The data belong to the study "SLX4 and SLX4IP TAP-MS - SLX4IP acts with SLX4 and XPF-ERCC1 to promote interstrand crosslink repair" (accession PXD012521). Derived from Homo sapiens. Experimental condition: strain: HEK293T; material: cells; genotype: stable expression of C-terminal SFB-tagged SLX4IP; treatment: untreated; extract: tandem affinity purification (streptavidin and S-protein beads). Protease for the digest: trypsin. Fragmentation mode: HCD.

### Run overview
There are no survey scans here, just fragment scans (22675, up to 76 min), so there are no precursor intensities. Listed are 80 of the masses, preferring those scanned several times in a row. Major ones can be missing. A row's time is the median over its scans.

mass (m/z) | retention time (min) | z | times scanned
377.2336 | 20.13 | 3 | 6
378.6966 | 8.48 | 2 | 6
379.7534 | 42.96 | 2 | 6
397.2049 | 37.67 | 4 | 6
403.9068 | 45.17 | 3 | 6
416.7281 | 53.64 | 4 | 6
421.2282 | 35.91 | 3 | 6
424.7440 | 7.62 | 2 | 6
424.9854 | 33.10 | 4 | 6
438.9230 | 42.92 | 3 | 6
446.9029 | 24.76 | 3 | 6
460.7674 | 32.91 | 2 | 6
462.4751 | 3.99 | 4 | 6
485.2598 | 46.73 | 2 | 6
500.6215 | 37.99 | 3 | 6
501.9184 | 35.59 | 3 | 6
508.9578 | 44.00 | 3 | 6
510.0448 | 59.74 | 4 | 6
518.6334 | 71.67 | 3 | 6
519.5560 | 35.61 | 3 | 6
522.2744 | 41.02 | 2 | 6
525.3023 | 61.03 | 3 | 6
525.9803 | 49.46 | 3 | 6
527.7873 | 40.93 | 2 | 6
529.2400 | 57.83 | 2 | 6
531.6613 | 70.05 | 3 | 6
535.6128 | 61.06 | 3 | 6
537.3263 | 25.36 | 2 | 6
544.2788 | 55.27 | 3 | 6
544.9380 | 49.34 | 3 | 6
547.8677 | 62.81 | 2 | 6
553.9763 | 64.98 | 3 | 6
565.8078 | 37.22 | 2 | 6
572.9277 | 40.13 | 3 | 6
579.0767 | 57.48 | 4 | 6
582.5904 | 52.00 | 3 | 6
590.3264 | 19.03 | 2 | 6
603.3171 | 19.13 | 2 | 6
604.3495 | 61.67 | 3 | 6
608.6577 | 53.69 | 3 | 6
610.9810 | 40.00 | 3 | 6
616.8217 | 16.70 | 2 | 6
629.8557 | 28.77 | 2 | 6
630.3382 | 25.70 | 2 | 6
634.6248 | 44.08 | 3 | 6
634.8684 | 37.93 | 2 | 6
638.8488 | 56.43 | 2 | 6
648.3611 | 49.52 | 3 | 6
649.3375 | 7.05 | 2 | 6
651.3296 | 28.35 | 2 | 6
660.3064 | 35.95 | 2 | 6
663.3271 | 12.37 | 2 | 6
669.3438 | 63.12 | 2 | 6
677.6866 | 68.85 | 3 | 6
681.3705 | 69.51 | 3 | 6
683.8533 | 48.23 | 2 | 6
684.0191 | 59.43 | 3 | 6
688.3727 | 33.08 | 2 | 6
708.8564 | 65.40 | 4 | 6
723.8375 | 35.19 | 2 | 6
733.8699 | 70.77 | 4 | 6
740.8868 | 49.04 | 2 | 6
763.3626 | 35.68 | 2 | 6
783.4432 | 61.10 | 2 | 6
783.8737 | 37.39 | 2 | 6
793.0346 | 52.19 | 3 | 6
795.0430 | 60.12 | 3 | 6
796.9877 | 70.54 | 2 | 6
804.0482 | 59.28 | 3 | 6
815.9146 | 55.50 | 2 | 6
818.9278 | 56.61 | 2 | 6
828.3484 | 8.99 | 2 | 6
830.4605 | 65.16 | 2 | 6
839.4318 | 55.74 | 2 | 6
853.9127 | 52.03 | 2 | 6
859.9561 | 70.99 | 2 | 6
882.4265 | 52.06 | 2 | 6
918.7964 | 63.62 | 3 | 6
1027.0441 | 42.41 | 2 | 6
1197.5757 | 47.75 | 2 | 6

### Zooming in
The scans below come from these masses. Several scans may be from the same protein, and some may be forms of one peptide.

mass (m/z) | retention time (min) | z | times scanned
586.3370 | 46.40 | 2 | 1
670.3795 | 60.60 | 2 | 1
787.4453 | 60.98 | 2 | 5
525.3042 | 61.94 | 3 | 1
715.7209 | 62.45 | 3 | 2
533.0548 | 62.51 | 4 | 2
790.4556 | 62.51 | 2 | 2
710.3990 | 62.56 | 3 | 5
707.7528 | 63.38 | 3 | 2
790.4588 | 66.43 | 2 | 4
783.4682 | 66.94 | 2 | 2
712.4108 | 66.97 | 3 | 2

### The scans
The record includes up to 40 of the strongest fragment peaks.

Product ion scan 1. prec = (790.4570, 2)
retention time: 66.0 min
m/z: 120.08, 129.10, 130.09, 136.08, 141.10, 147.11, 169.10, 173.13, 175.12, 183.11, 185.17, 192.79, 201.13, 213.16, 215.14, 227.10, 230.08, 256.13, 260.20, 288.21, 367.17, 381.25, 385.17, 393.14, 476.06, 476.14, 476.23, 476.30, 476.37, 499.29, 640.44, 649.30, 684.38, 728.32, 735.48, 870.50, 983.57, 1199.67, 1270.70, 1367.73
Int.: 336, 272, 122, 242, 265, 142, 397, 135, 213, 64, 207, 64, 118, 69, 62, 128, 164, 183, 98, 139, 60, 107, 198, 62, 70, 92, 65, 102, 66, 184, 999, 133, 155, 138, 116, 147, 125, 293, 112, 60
Proposed peptide: VLPASELS(+27.99)DPGLLLK - very likely, 85%
Protein: Protein SLX4IP (SLX4IP, Q5VYV7)
Fragment ions: y1-H2O = 129.10, y1-NH3 = 130.09, y1 = 147.11, a2 = 185.17, b2 = 213.16, PAS internal = 256.13, y2 = 260.20, b4 = 381.25, PASE internal = 385.17, y6 = 640.44, y13 2+ = 684.38, y8 = 870.50, y11 = 1199.67, y12 = 1270.70

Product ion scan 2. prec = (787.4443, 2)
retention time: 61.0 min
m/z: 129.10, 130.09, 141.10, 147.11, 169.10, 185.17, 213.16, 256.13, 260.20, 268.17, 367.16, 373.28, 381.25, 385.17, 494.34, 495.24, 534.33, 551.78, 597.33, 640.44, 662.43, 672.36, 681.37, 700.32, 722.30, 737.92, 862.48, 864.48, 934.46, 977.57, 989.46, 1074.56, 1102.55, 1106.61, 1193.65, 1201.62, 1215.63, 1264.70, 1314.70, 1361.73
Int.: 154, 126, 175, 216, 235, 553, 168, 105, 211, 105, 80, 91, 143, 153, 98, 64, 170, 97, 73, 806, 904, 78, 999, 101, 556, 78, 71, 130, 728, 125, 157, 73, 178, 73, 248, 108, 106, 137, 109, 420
Relative to scan 1, this peptide measures about 6.03 Da lighter. The peaks in common include scan 1's b2, b4, y1, y2 and y6. Moved by the same mass, divided by the ion's charge: that scan's y8 to 864.48, y11 to 1193.65, y12 to 1264.70, y13 2+ to 681.37.
Proposed peptide: VLPASELSDPGLLLK and a sodium ion in place of a proton (+21.982 Da), position not fixed by the fragments - very likely, 90%
Protein: Protein SLX4IP (SLX4IP, Q5VYV7)
Fragment ions: y1-H2O = 129.10, y1-NH3 = 130.09, PA-CO internal = 141.10, y1 = 147.11, PA internal = 169.10, a2 = 185.17, b2 = 213.16, PAS internal = 256.13, y2 = 260.20, PGL internal = 268.17, y3 = 373.28, b4 = 381.25, PASE internal = 385.17, PGLLL internal = 494.34, b6 = 597.33, y6 = 640.44, y13-H2O 2+ = 672.36, y13 2+ = 681.37, y14 2+ = 737.92, y8 = 864.48, b9 = 934.46, y9 = 977.57, y10 = 1106.61, y11 = 1193.65, b12 = 1201.62, y12 = 1264.70, b13 = 1314.70, y13 = 1361.73

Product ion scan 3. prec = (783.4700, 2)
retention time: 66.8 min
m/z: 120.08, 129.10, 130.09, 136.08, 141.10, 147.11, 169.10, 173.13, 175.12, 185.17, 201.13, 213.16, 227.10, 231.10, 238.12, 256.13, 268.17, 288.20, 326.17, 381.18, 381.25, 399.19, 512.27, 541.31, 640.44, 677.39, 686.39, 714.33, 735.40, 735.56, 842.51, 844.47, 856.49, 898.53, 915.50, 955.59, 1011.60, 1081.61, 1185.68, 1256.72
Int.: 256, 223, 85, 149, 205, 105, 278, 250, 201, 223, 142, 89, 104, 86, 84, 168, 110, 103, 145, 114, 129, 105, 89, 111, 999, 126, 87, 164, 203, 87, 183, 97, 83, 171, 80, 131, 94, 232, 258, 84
Compared with scan 2, this peptide measures about 7.95 Da lighter. Shared peaks include scan 2's b2, b4, y1 and y6. Moved by the same mass, divided by the ion's charge: scan 2's y11 to 1185.68, y12 to 1256.72, y13 2+ to 677.39.
Proposed peptide: VLPASE(+14.02)LSDPGLLLK - very likely, 90%
Protein: Protein SLX4IP (SLX4IP, Q5VYV7)
Fragment ions: y1-H2O = 129.10, y1-NH3 = 130.09, PA-CO internal = 141.10, y1 = 147.11, PA internal = 169.10, LS-CO internal = 173.13, a2 = 185.17, LS internal = 201.13, b2 = 213.16, SE(+14.02) internal = 231.10, PAS-H2O internal = 238.12, PAS internal = 256.13, PGL internal = 268.17, b4 = 381.25, PASE(+14.02) internal = 399.19, PASE(+14.02)L internal = 512.27, y10-NH3 2+ = 541.31, y6 = 640.44, y13 2+ = 677.39, y8 = 842.51, y9 = 955.59, y10-NH3 = 1081.61, y11 = 1185.68, y12 = 1256.72

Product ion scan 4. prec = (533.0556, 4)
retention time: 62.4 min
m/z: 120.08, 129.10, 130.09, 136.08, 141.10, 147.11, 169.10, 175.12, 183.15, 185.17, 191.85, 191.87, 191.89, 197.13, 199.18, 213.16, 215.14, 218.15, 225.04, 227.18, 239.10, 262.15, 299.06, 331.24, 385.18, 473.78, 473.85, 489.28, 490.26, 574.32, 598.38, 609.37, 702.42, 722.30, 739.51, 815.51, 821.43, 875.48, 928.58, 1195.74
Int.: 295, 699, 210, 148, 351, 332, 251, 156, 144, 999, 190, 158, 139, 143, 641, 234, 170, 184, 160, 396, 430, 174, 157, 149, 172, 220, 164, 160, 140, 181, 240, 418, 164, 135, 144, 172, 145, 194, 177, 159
Proposed peptide: VLPASELSDPGLLLKQDLAK with a sodium ion in place of a proton (+21.982 Da); the site is not settled - toss-up, 40%
Protein: Protein SLX4IP (SLX4IP, Q5VYV7), if the peptide is right
Fragment ions: y1-H2O = 129.10, y1-NH3 = 130.09, y1 = 147.11, a2 = 185.17, b2 = 213.16, y2 = 218.15, y3 = 331.24, PASE internal = 385.18, y5 = 574.32, y11 2+ = 598.38, y6 = 702.42, y7 = 815.51, y8 = 928.58, y11 = 1195.74

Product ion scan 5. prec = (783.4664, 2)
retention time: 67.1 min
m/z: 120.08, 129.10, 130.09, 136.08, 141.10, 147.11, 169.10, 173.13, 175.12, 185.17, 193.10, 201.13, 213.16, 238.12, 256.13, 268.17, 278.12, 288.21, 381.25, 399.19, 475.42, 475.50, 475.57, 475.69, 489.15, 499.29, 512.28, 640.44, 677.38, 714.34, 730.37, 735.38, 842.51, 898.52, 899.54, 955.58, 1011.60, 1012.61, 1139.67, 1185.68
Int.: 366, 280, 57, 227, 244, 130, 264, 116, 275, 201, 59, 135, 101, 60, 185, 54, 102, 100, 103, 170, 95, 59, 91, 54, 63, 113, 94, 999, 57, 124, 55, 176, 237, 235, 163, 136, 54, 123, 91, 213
Proposed peptide: VLPASE(+14.02)LSDPGLLLK - toss-up, 40%
Protein: Protein SLX4IP (SLX4IP, Q5VYV7), if the peptide is right
Fragment ions: y1-H2O = 129.10, y1-NH3 = 130.09, y1 = 147.11, a2 = 185.17, b2 = 213.16, PAS-H2O internal = 238.12, PAS internal = 256.13, PGL internal = 268.17, b4 = 381.25, PASE(+14.02) internal = 399.19, PASE(+14.02)L internal = 512.28, y6 = 640.44, y13 2+ = 677.38, y8 = 842.51, y9 = 955.58, y11 = 1185.68

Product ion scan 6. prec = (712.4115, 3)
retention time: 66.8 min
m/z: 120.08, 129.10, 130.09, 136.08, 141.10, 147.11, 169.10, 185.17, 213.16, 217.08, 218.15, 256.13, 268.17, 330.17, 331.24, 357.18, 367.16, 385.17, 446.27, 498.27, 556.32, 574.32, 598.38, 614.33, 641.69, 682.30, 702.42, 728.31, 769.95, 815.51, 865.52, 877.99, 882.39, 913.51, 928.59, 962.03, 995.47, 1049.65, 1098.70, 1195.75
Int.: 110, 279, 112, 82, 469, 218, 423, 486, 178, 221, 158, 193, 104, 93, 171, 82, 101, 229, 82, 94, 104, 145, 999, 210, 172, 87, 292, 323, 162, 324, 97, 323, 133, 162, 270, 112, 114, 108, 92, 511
Against scan 1, the neutral mass is about 555.31 Da heavier. Recurring here: scan 1's b2 and y1. Shifted by that mass, divided by the ion's charge: that scan's y2 to 815.51 (y7 here), y6 to 1195.75 (y11 here), y13 2+ to 962.03 (y18 2+ here).
Proposed peptide: VLPASELS(+27.99)DPGLLLKQDLAK - likely, 80%; else VLPAS(+27.99)ELSDPGLLLKQDLAK - long shot, 5%
Same sequence; the site is what is uncertain.
Protein: Protein SLX4IP (SLX4IP, Q5VYV7)
Fragment ions, assuming the first: y1-H2O = 129.10, y1-NH3 = 130.09, PA-CO internal = 141.10, y1 = 147.11, PA internal = 169.10, a2 = 185.17, b2 = 213.16, SE internal = 217.08, y2 = 218.15, PAS internal = 256.13, PGL internal = 268.17, SEL internal = 330.17, y3 = 331.24, QDL internal = 357.18, PASE internal = 385.17, y4 = 446.27, y5-H2O = 556.32, y5 = 574.32, y11 2+ = 598.38, y18 3+ = 641.69, y6 = 702.42, y14 2+ = 769.95, y7 = 815.51, y16 2+ = 877.99, y17 2+ = 913.51, y8 = 928.59, y18 2+ = 962.03, y10 = 1098.70, y11 = 1195.75

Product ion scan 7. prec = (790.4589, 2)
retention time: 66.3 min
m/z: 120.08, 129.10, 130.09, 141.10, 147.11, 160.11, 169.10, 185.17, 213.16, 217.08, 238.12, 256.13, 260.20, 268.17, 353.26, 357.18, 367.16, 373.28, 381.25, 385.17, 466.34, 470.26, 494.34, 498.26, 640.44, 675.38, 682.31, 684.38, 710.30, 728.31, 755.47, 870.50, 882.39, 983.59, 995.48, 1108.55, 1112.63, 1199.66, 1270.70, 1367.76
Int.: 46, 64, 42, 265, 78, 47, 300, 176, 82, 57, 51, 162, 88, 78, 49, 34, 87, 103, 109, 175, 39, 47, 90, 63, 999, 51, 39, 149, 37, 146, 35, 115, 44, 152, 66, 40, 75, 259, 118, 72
Same precursor as scan 1 and at about the same time. The peaks in common include scan 1's b4, y1, y2, y6, y8, y11, y12 and y13 2+.
Proposed peptide: VLPASELS(+27.99)DPGLLLK - very likely, 90%
Protein: Protein SLX4IP (SLX4IP, Q5VYV7)
Fragment ions: y1-H2O = 129.10, y1-NH3 = 130.09, PA-CO internal = 141.10, y1 = 147.11, PA internal = 169.10, a2 = 185.17, b2 = 213.16, SE internal = 217.08, PAS-H2O internal = 238.12, PAS internal = 256.13, y2 = 260.20, PGL internal = 268.17, a4 = 353.26, y3 = 373.28, b4 = 381.25, PASE internal = 385.17, PGLLL internal = 494.34, PASEL internal = 498.26, y6 = 640.44, y13-H2O 2+ = 675.38, y13 2+ = 684.38, y7 = 755.47, y8 = 870.50, y9 = 983.59, y10 = 1112.63, y11 = 1199.66, y12 = 1270.70, y13 = 1367.76

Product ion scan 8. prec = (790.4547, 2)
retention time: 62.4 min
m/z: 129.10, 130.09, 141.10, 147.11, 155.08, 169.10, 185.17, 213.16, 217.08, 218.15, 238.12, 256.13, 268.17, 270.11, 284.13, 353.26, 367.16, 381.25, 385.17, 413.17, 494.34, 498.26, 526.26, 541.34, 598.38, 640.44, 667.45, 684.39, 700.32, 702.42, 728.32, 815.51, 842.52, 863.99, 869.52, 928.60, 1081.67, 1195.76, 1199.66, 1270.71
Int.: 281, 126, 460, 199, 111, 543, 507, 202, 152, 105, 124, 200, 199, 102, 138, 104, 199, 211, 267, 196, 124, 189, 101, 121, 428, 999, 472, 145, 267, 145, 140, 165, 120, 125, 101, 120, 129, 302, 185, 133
Proposed peptide: VLPAS(+27.99)ELSDPGLLLK - long shot, 35%
Protein: Protein SLX4IP (SLX4IP, Q5VYV7), if the peptide is right
Fragment ions: y1-H2O = 129.10, y1-NH3 = 130.09, y1 = 147.11, a2 = 185.17, b2 = 213.16, PGL internal = 268.17, DPG internal = 270.11, PAS(+27.99) internal = 284.13, a4 = 353.26, b4 = 381.25, PAS(+27.99)E internal = 413.17, PGLLL internal = 494.34, PAS(+27.99)EL internal = 526.26, y6 = 640.44, y13 2+ = 684.39, y8 = 842.52, y11 = 1199.66, y12 = 1270.71

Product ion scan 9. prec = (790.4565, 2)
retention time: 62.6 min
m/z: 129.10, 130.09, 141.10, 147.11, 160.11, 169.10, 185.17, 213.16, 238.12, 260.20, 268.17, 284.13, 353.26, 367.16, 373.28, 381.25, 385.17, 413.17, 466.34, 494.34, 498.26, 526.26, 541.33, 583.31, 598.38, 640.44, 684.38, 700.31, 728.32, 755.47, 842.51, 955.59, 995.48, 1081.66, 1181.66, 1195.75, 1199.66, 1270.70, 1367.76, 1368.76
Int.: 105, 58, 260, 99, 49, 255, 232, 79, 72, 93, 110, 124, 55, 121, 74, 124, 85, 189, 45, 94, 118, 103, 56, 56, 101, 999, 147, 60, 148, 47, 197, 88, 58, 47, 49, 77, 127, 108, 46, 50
Same precursor as scan 1, but 3 min earlier. A modification may sit on another residue here, which would move the fragments between the two sites. Shared peaks include that scan's b2, b4, y1, y2, y6, y11, y12 and y13 2+.
Proposed peptide: VLPAS(+27.99)ELSDPGLLLK - very likely, 90%
Protein: Protein SLX4IP (SLX4IP, Q5VYV7)
Fragment ions: y1-H2O = 129.10, y1-NH3 = 130.09, PA-CO internal = 141.10, y1 = 147.11, PA internal = 169.10, a2 = 185.17, b2 = 213.16, y2 = 260.20, PGL internal = 268.17, PAS(+27.99) internal = 284.13, a4 = 353.26, y3 = 373.28, b4 = 381.25, PAS(+27.99)E internal = 413.17, PGLLL internal = 494.34, PAS(+27.99)EL internal = 526.26, y6 = 640.44, y13 2+ = 684.38, y7 = 755.47, y8 = 842.51, y9 = 955.59, y11 = 1199.66, y12 = 1270.70, y13 = 1367.76, y13 iso1 = 1368.76

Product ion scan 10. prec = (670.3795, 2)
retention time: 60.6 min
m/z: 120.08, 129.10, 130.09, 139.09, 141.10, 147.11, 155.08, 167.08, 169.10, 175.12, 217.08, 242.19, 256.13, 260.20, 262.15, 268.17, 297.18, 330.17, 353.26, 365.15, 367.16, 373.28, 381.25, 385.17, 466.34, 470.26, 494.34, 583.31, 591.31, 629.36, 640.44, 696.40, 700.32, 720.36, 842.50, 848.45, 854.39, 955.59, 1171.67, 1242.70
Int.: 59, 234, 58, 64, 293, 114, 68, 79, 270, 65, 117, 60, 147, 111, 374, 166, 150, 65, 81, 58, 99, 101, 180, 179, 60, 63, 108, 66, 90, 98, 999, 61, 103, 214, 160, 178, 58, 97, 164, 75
Relative to scan 3, this peptide measures about 226.18 Da lighter. Shared peaks include scan 3's y1, y6, y8 and y9.
Proposed peptide: PASELSDPGLLLK - near certain, 99%
Protein: Protein SLX4IP (SLX4IP, Q5VYV7)
Fragment ions: y1-H2O = 129.10, y1-NH3 = 130.09, a2 = 141.10, y1 = 147.11, PG internal = 155.08, b2 = 169.10, SE internal = 217.08, y2-H2O = 242.19, b3 = 256.13, y2 = 260.20, PGL internal = 268.17, SEL internal = 330.17, b4-H2O = 367.16, y3 = 373.28, PGLL internal = 381.25, b4 = 385.17, PGLLL internal = 494.34, y6 = 640.44, b7 = 700.32, y8 = 842.50, b9 = 854.39, y9 = 955.59, y11 = 1171.67, y12 = 1242.70

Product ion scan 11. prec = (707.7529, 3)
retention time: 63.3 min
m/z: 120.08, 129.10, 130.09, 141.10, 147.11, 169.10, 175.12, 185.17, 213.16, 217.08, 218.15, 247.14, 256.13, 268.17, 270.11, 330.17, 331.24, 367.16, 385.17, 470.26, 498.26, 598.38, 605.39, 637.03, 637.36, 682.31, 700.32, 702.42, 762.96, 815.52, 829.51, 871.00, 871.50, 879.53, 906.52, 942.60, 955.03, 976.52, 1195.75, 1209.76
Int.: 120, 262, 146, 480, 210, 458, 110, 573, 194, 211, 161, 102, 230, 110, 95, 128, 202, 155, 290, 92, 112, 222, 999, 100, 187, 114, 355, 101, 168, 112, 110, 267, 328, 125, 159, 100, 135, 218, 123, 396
Proposed peptide: VLPASELSDPGLLLK(+14.02)QDLAK - long shot, 35%; else VLPASELSDPGLLLKQD(+14.02)LAK - long shot, 15%
Same sequence; the site is what is uncertain.
Protein: Protein SLX4IP (SLX4IP, Q5VYV7), if the peptide is right
Fragment ions, assuming the first: y1-H2O = 129.10, y1-NH3 = 130.09, PA-CO internal = 141.10, y1 = 147.11, PA internal = 169.10, a2 = 185.17, b2 = 213.16, SE internal = 217.08, y2 = 218.15, PAS internal = 256.13, PGL internal = 268.17, DPG internal = 270.11, SEL internal = 330.17, y3 = 331.24, PASE internal = 385.17, PASEL internal = 498.26, y11 2+ = 605.39, y18 3+ = 637.03, y18 3+ iso1 = 637.36, y14 2+ = 762.96, y7 = 829.51, y16 2+ = 871.00, y16 2+ iso1 = 871.50, y17 2+ = 906.52, y8 = 942.60, y18 2+ = 955.03, y11 = 1209.76

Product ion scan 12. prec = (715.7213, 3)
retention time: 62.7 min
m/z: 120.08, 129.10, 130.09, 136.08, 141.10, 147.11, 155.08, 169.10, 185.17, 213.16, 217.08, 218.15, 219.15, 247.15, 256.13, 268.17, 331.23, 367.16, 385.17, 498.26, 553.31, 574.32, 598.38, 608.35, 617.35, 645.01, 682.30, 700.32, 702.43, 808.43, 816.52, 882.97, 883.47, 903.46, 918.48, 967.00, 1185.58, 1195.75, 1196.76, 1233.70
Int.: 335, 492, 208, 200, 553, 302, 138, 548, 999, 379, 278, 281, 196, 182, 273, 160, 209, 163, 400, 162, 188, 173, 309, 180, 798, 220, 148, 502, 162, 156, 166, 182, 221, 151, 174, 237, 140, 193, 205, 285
Proposed peptide: VLPASELSDPGLLLKQDLAK and a calcium ion in place of two protons (+37.947 Da), position not fixed by the fragments - toss-up, 40%
Protein: Protein SLX4IP (SLX4IP, Q5VYV7), if the peptide is right
Fragment ions: y1-H2O = 129.10, y1-NH3 = 130.09, y1 = 147.11, a2 = 185.17, b2 = 213.16, y2 = 218.15, PAS internal = 256.13, PGL internal = 268.17, y3 = 331.23, PASE internal = 385.17, PASEL internal = 498.26, y5 = 574.32, y11 2+ = 598.38, y18 3+ = 645.01, y16 2+ = 882.97, y16 2+ iso1 = 883.47, y17 2+ = 918.48, y18 2+ = 967.00, y11 = 1195.75

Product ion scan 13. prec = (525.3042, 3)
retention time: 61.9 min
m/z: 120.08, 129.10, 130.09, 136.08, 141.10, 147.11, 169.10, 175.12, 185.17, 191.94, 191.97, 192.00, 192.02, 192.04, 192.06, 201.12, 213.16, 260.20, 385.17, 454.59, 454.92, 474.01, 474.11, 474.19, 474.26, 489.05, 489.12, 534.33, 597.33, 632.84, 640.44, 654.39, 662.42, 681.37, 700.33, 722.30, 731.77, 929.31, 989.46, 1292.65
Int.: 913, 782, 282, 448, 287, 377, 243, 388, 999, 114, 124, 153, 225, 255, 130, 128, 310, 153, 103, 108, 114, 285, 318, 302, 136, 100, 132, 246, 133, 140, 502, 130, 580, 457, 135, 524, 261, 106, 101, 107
Proposed peptide: VLPASELSDPGLLLK plus a sodium ion in place of a proton (+21.982 Da), site not determined - toss-up, 40%
Protein: Protein SLX4IP (SLX4IP, Q5VYV7), if the peptide is right
Fragment ions: y1-H2O = 129.10, y1-NH3 = 130.09, y1 = 147.11, a2 = 185.17, b2 = 213.16, y2 = 260.20, PASE internal = 385.17, y13 3+ = 454.59, y13 3+ iso1 = 454.92, b6 = 597.33, y12 2+ = 632.84, y6 = 640.44, y13 2+ = 681.37

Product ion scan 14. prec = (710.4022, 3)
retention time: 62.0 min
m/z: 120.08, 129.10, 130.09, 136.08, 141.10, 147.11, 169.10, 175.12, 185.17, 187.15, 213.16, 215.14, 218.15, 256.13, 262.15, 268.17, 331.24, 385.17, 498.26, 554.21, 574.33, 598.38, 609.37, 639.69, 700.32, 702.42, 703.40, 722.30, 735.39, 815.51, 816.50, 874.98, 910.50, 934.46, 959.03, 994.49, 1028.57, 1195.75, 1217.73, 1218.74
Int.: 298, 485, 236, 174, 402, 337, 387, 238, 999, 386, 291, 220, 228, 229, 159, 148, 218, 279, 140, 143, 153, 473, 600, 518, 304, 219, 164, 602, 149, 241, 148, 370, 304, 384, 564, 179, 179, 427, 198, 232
Against scan 2, the neutral mass is about 555.31 Da heavier. Shared peaks include scan 2's b2, b9 and y1. Moved by the same mass, divided by the ion's charge: scan 2's y2 to 815.51 (y7 here), y6 to 1195.75 (y11 here), y13 2+ to 959.03 (y18 2+ here).
Proposed peptide: VLPASELSDPGLLLKQDLAK with a sodium ion in place of a proton (+21.982 Da); the site is not settled - very likely, 90%
Protein: Protein SLX4IP (SLX4IP, Q5VYV7)
Fragment ions: y1-H2O = 129.10, y1-NH3 = 130.09, PA-CO internal = 141.10, y1 = 147.11, PA internal = 169.10, a2 = 185.17, b2 = 213.16, y2 = 218.15, PAS internal = 256.13, PGL internal = 268.17, y3 = 331.24, PASE internal = 385.17, PASEL internal = 498.26, y5 = 574.33, y11 2+ = 598.38, y18 3+ = 639.69, y6 = 702.42, y7 = 815.51, y16 2+ = 874.98, y17 2+ = 910.50, b9 = 934.46, y18 2+ = 959.03, y11 = 1195.75

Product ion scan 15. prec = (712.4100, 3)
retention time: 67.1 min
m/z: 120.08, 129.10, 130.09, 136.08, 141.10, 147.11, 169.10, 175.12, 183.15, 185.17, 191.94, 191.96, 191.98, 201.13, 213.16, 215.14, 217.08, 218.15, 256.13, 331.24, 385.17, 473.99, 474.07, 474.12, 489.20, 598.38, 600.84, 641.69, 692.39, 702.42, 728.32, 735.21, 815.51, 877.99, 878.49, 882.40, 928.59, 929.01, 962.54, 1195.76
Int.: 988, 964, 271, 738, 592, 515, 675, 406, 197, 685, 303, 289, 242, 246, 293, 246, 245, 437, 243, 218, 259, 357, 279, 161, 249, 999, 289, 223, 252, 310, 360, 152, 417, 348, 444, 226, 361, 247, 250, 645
Proposed peptide: VLPASELS(+27.99)DPGLLLKQDLAK - long shot, 20%; else VLPAS(+27.99)ELSDPGLLLKQDLAK - long shot, 15%
Same sequence; the site is what is uncertain.
Protein: Protein SLX4IP (SLX4IP, Q5VYV7), if the peptide is right
Fragment ions, assuming the first: y1-H2O = 129.10, y1-NH3 = 130.09, y1 = 147.11, a2 = 185.17, y2-NH3 = 201.13, b2 = 213.16, y2 = 218.15, PAS internal = 256.13, y3 = 331.24, PASE internal = 385.17, y11 2+ = 598.38, y18 3+ = 641.69, y6 = 702.42, y7 = 815.51, y16 2+ = 877.99, y16 2+ iso1 = 878.49, y8 = 928.59, y11 = 1195.76

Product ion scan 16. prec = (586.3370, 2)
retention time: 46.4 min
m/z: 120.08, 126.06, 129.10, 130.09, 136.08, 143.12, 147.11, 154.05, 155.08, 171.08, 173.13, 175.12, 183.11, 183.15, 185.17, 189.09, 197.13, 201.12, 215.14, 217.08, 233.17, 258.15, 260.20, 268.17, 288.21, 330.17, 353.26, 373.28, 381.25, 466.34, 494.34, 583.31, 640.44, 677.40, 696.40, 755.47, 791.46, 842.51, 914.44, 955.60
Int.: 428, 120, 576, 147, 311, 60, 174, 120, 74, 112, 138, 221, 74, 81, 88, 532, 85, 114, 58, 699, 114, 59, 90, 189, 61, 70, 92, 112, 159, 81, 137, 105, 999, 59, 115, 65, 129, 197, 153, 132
Relative to scan 10, this peptide measures about 168.09 Da lighter. The peaks in common include that scan's y1, y2, y3, y6, y8 and y9. Shifted by that mass: scan 10's b4 to 217.08 (b2 here).
Proposed peptide: SELSDPGLLLK - near certain, 99%
Protein: Protein SLX4IP (SLX4IP, Q5VYV7)
Fragment ions: y1-H2O = 129.10, y1-NH3 = 130.09, y1 = 147.11, PG internal = 155.08, LS-CO internal = 173.13, LS-H2O internal = 183.11, a2 = 189.09, LS internal = 201.12, b2 = 217.08, y2 = 260.20, PGL internal = 268.17, b3 = 330.17, y3 = 373.28, PGLL internal = 381.25, PGLLL internal = 494.34, y6 = 640.44, y7 = 755.47, y8 = 842.51, y9 = 955.60

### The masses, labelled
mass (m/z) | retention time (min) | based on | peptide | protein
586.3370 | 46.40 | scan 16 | SELSDPGLLLK | SLX4IP
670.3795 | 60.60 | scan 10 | PASELSDPGLLLK | SLX4IP
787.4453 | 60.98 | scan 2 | VLPASELSDPGLLLK, carrying a sodium ion in place of a proton (+21.982 Da) at an undetermined site | SLX4IP
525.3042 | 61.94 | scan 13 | VLPASELSDPGLLLK with a sodium ion in place of a proton (+21.982 Da) (unlocalised) (only a guess) | SLX4IP, if the peptide is right
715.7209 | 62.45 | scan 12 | VLPASELSDPGLLLKQDLAK + a calcium ion in place of two protons (+37.947 Da) (site open) (only a guess) | SLX4IP, if the peptide is right
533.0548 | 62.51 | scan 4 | VLPASELSDPGLLLKQDLAK and a sodium ion in place of a proton (+21.982 Da), position not fixed by the fragments (only a guess) | SLX4IP, if the peptide is right
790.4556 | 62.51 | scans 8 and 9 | VLPAS(+27.99)ELSDPGLLLK | SLX4IP
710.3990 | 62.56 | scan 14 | VLPASELSDPGLLLKQDLAK + a sodium ion in place of a proton (+21.982 Da) (site open) | SLX4IP
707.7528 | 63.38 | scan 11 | VLPASELSDPGLLLK(+14.02)QDLAK (only a guess) | SLX4IP, if the peptide is right
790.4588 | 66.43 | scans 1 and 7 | VLPASELS(+27.99)DPGLLLK | SLX4IP
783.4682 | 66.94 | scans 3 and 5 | VLPASE(+14.02)LSDPGLLLK | SLX4IP
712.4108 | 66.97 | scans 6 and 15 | VLPASELS(+27.99)DPGLLLKQDLAK (site uncertain) | SLX4IP

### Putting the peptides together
- Scans 1, 2, 3, 6, 7, 9, 10, 14 and 16: 4 peptides of Protein SLX4IP (SLX4IP, Q5VYV7). These scans cover residues 333-352 of its 408 residues. Scans 4, 5, 8, 11, 12, 13 and 15 may belong here too.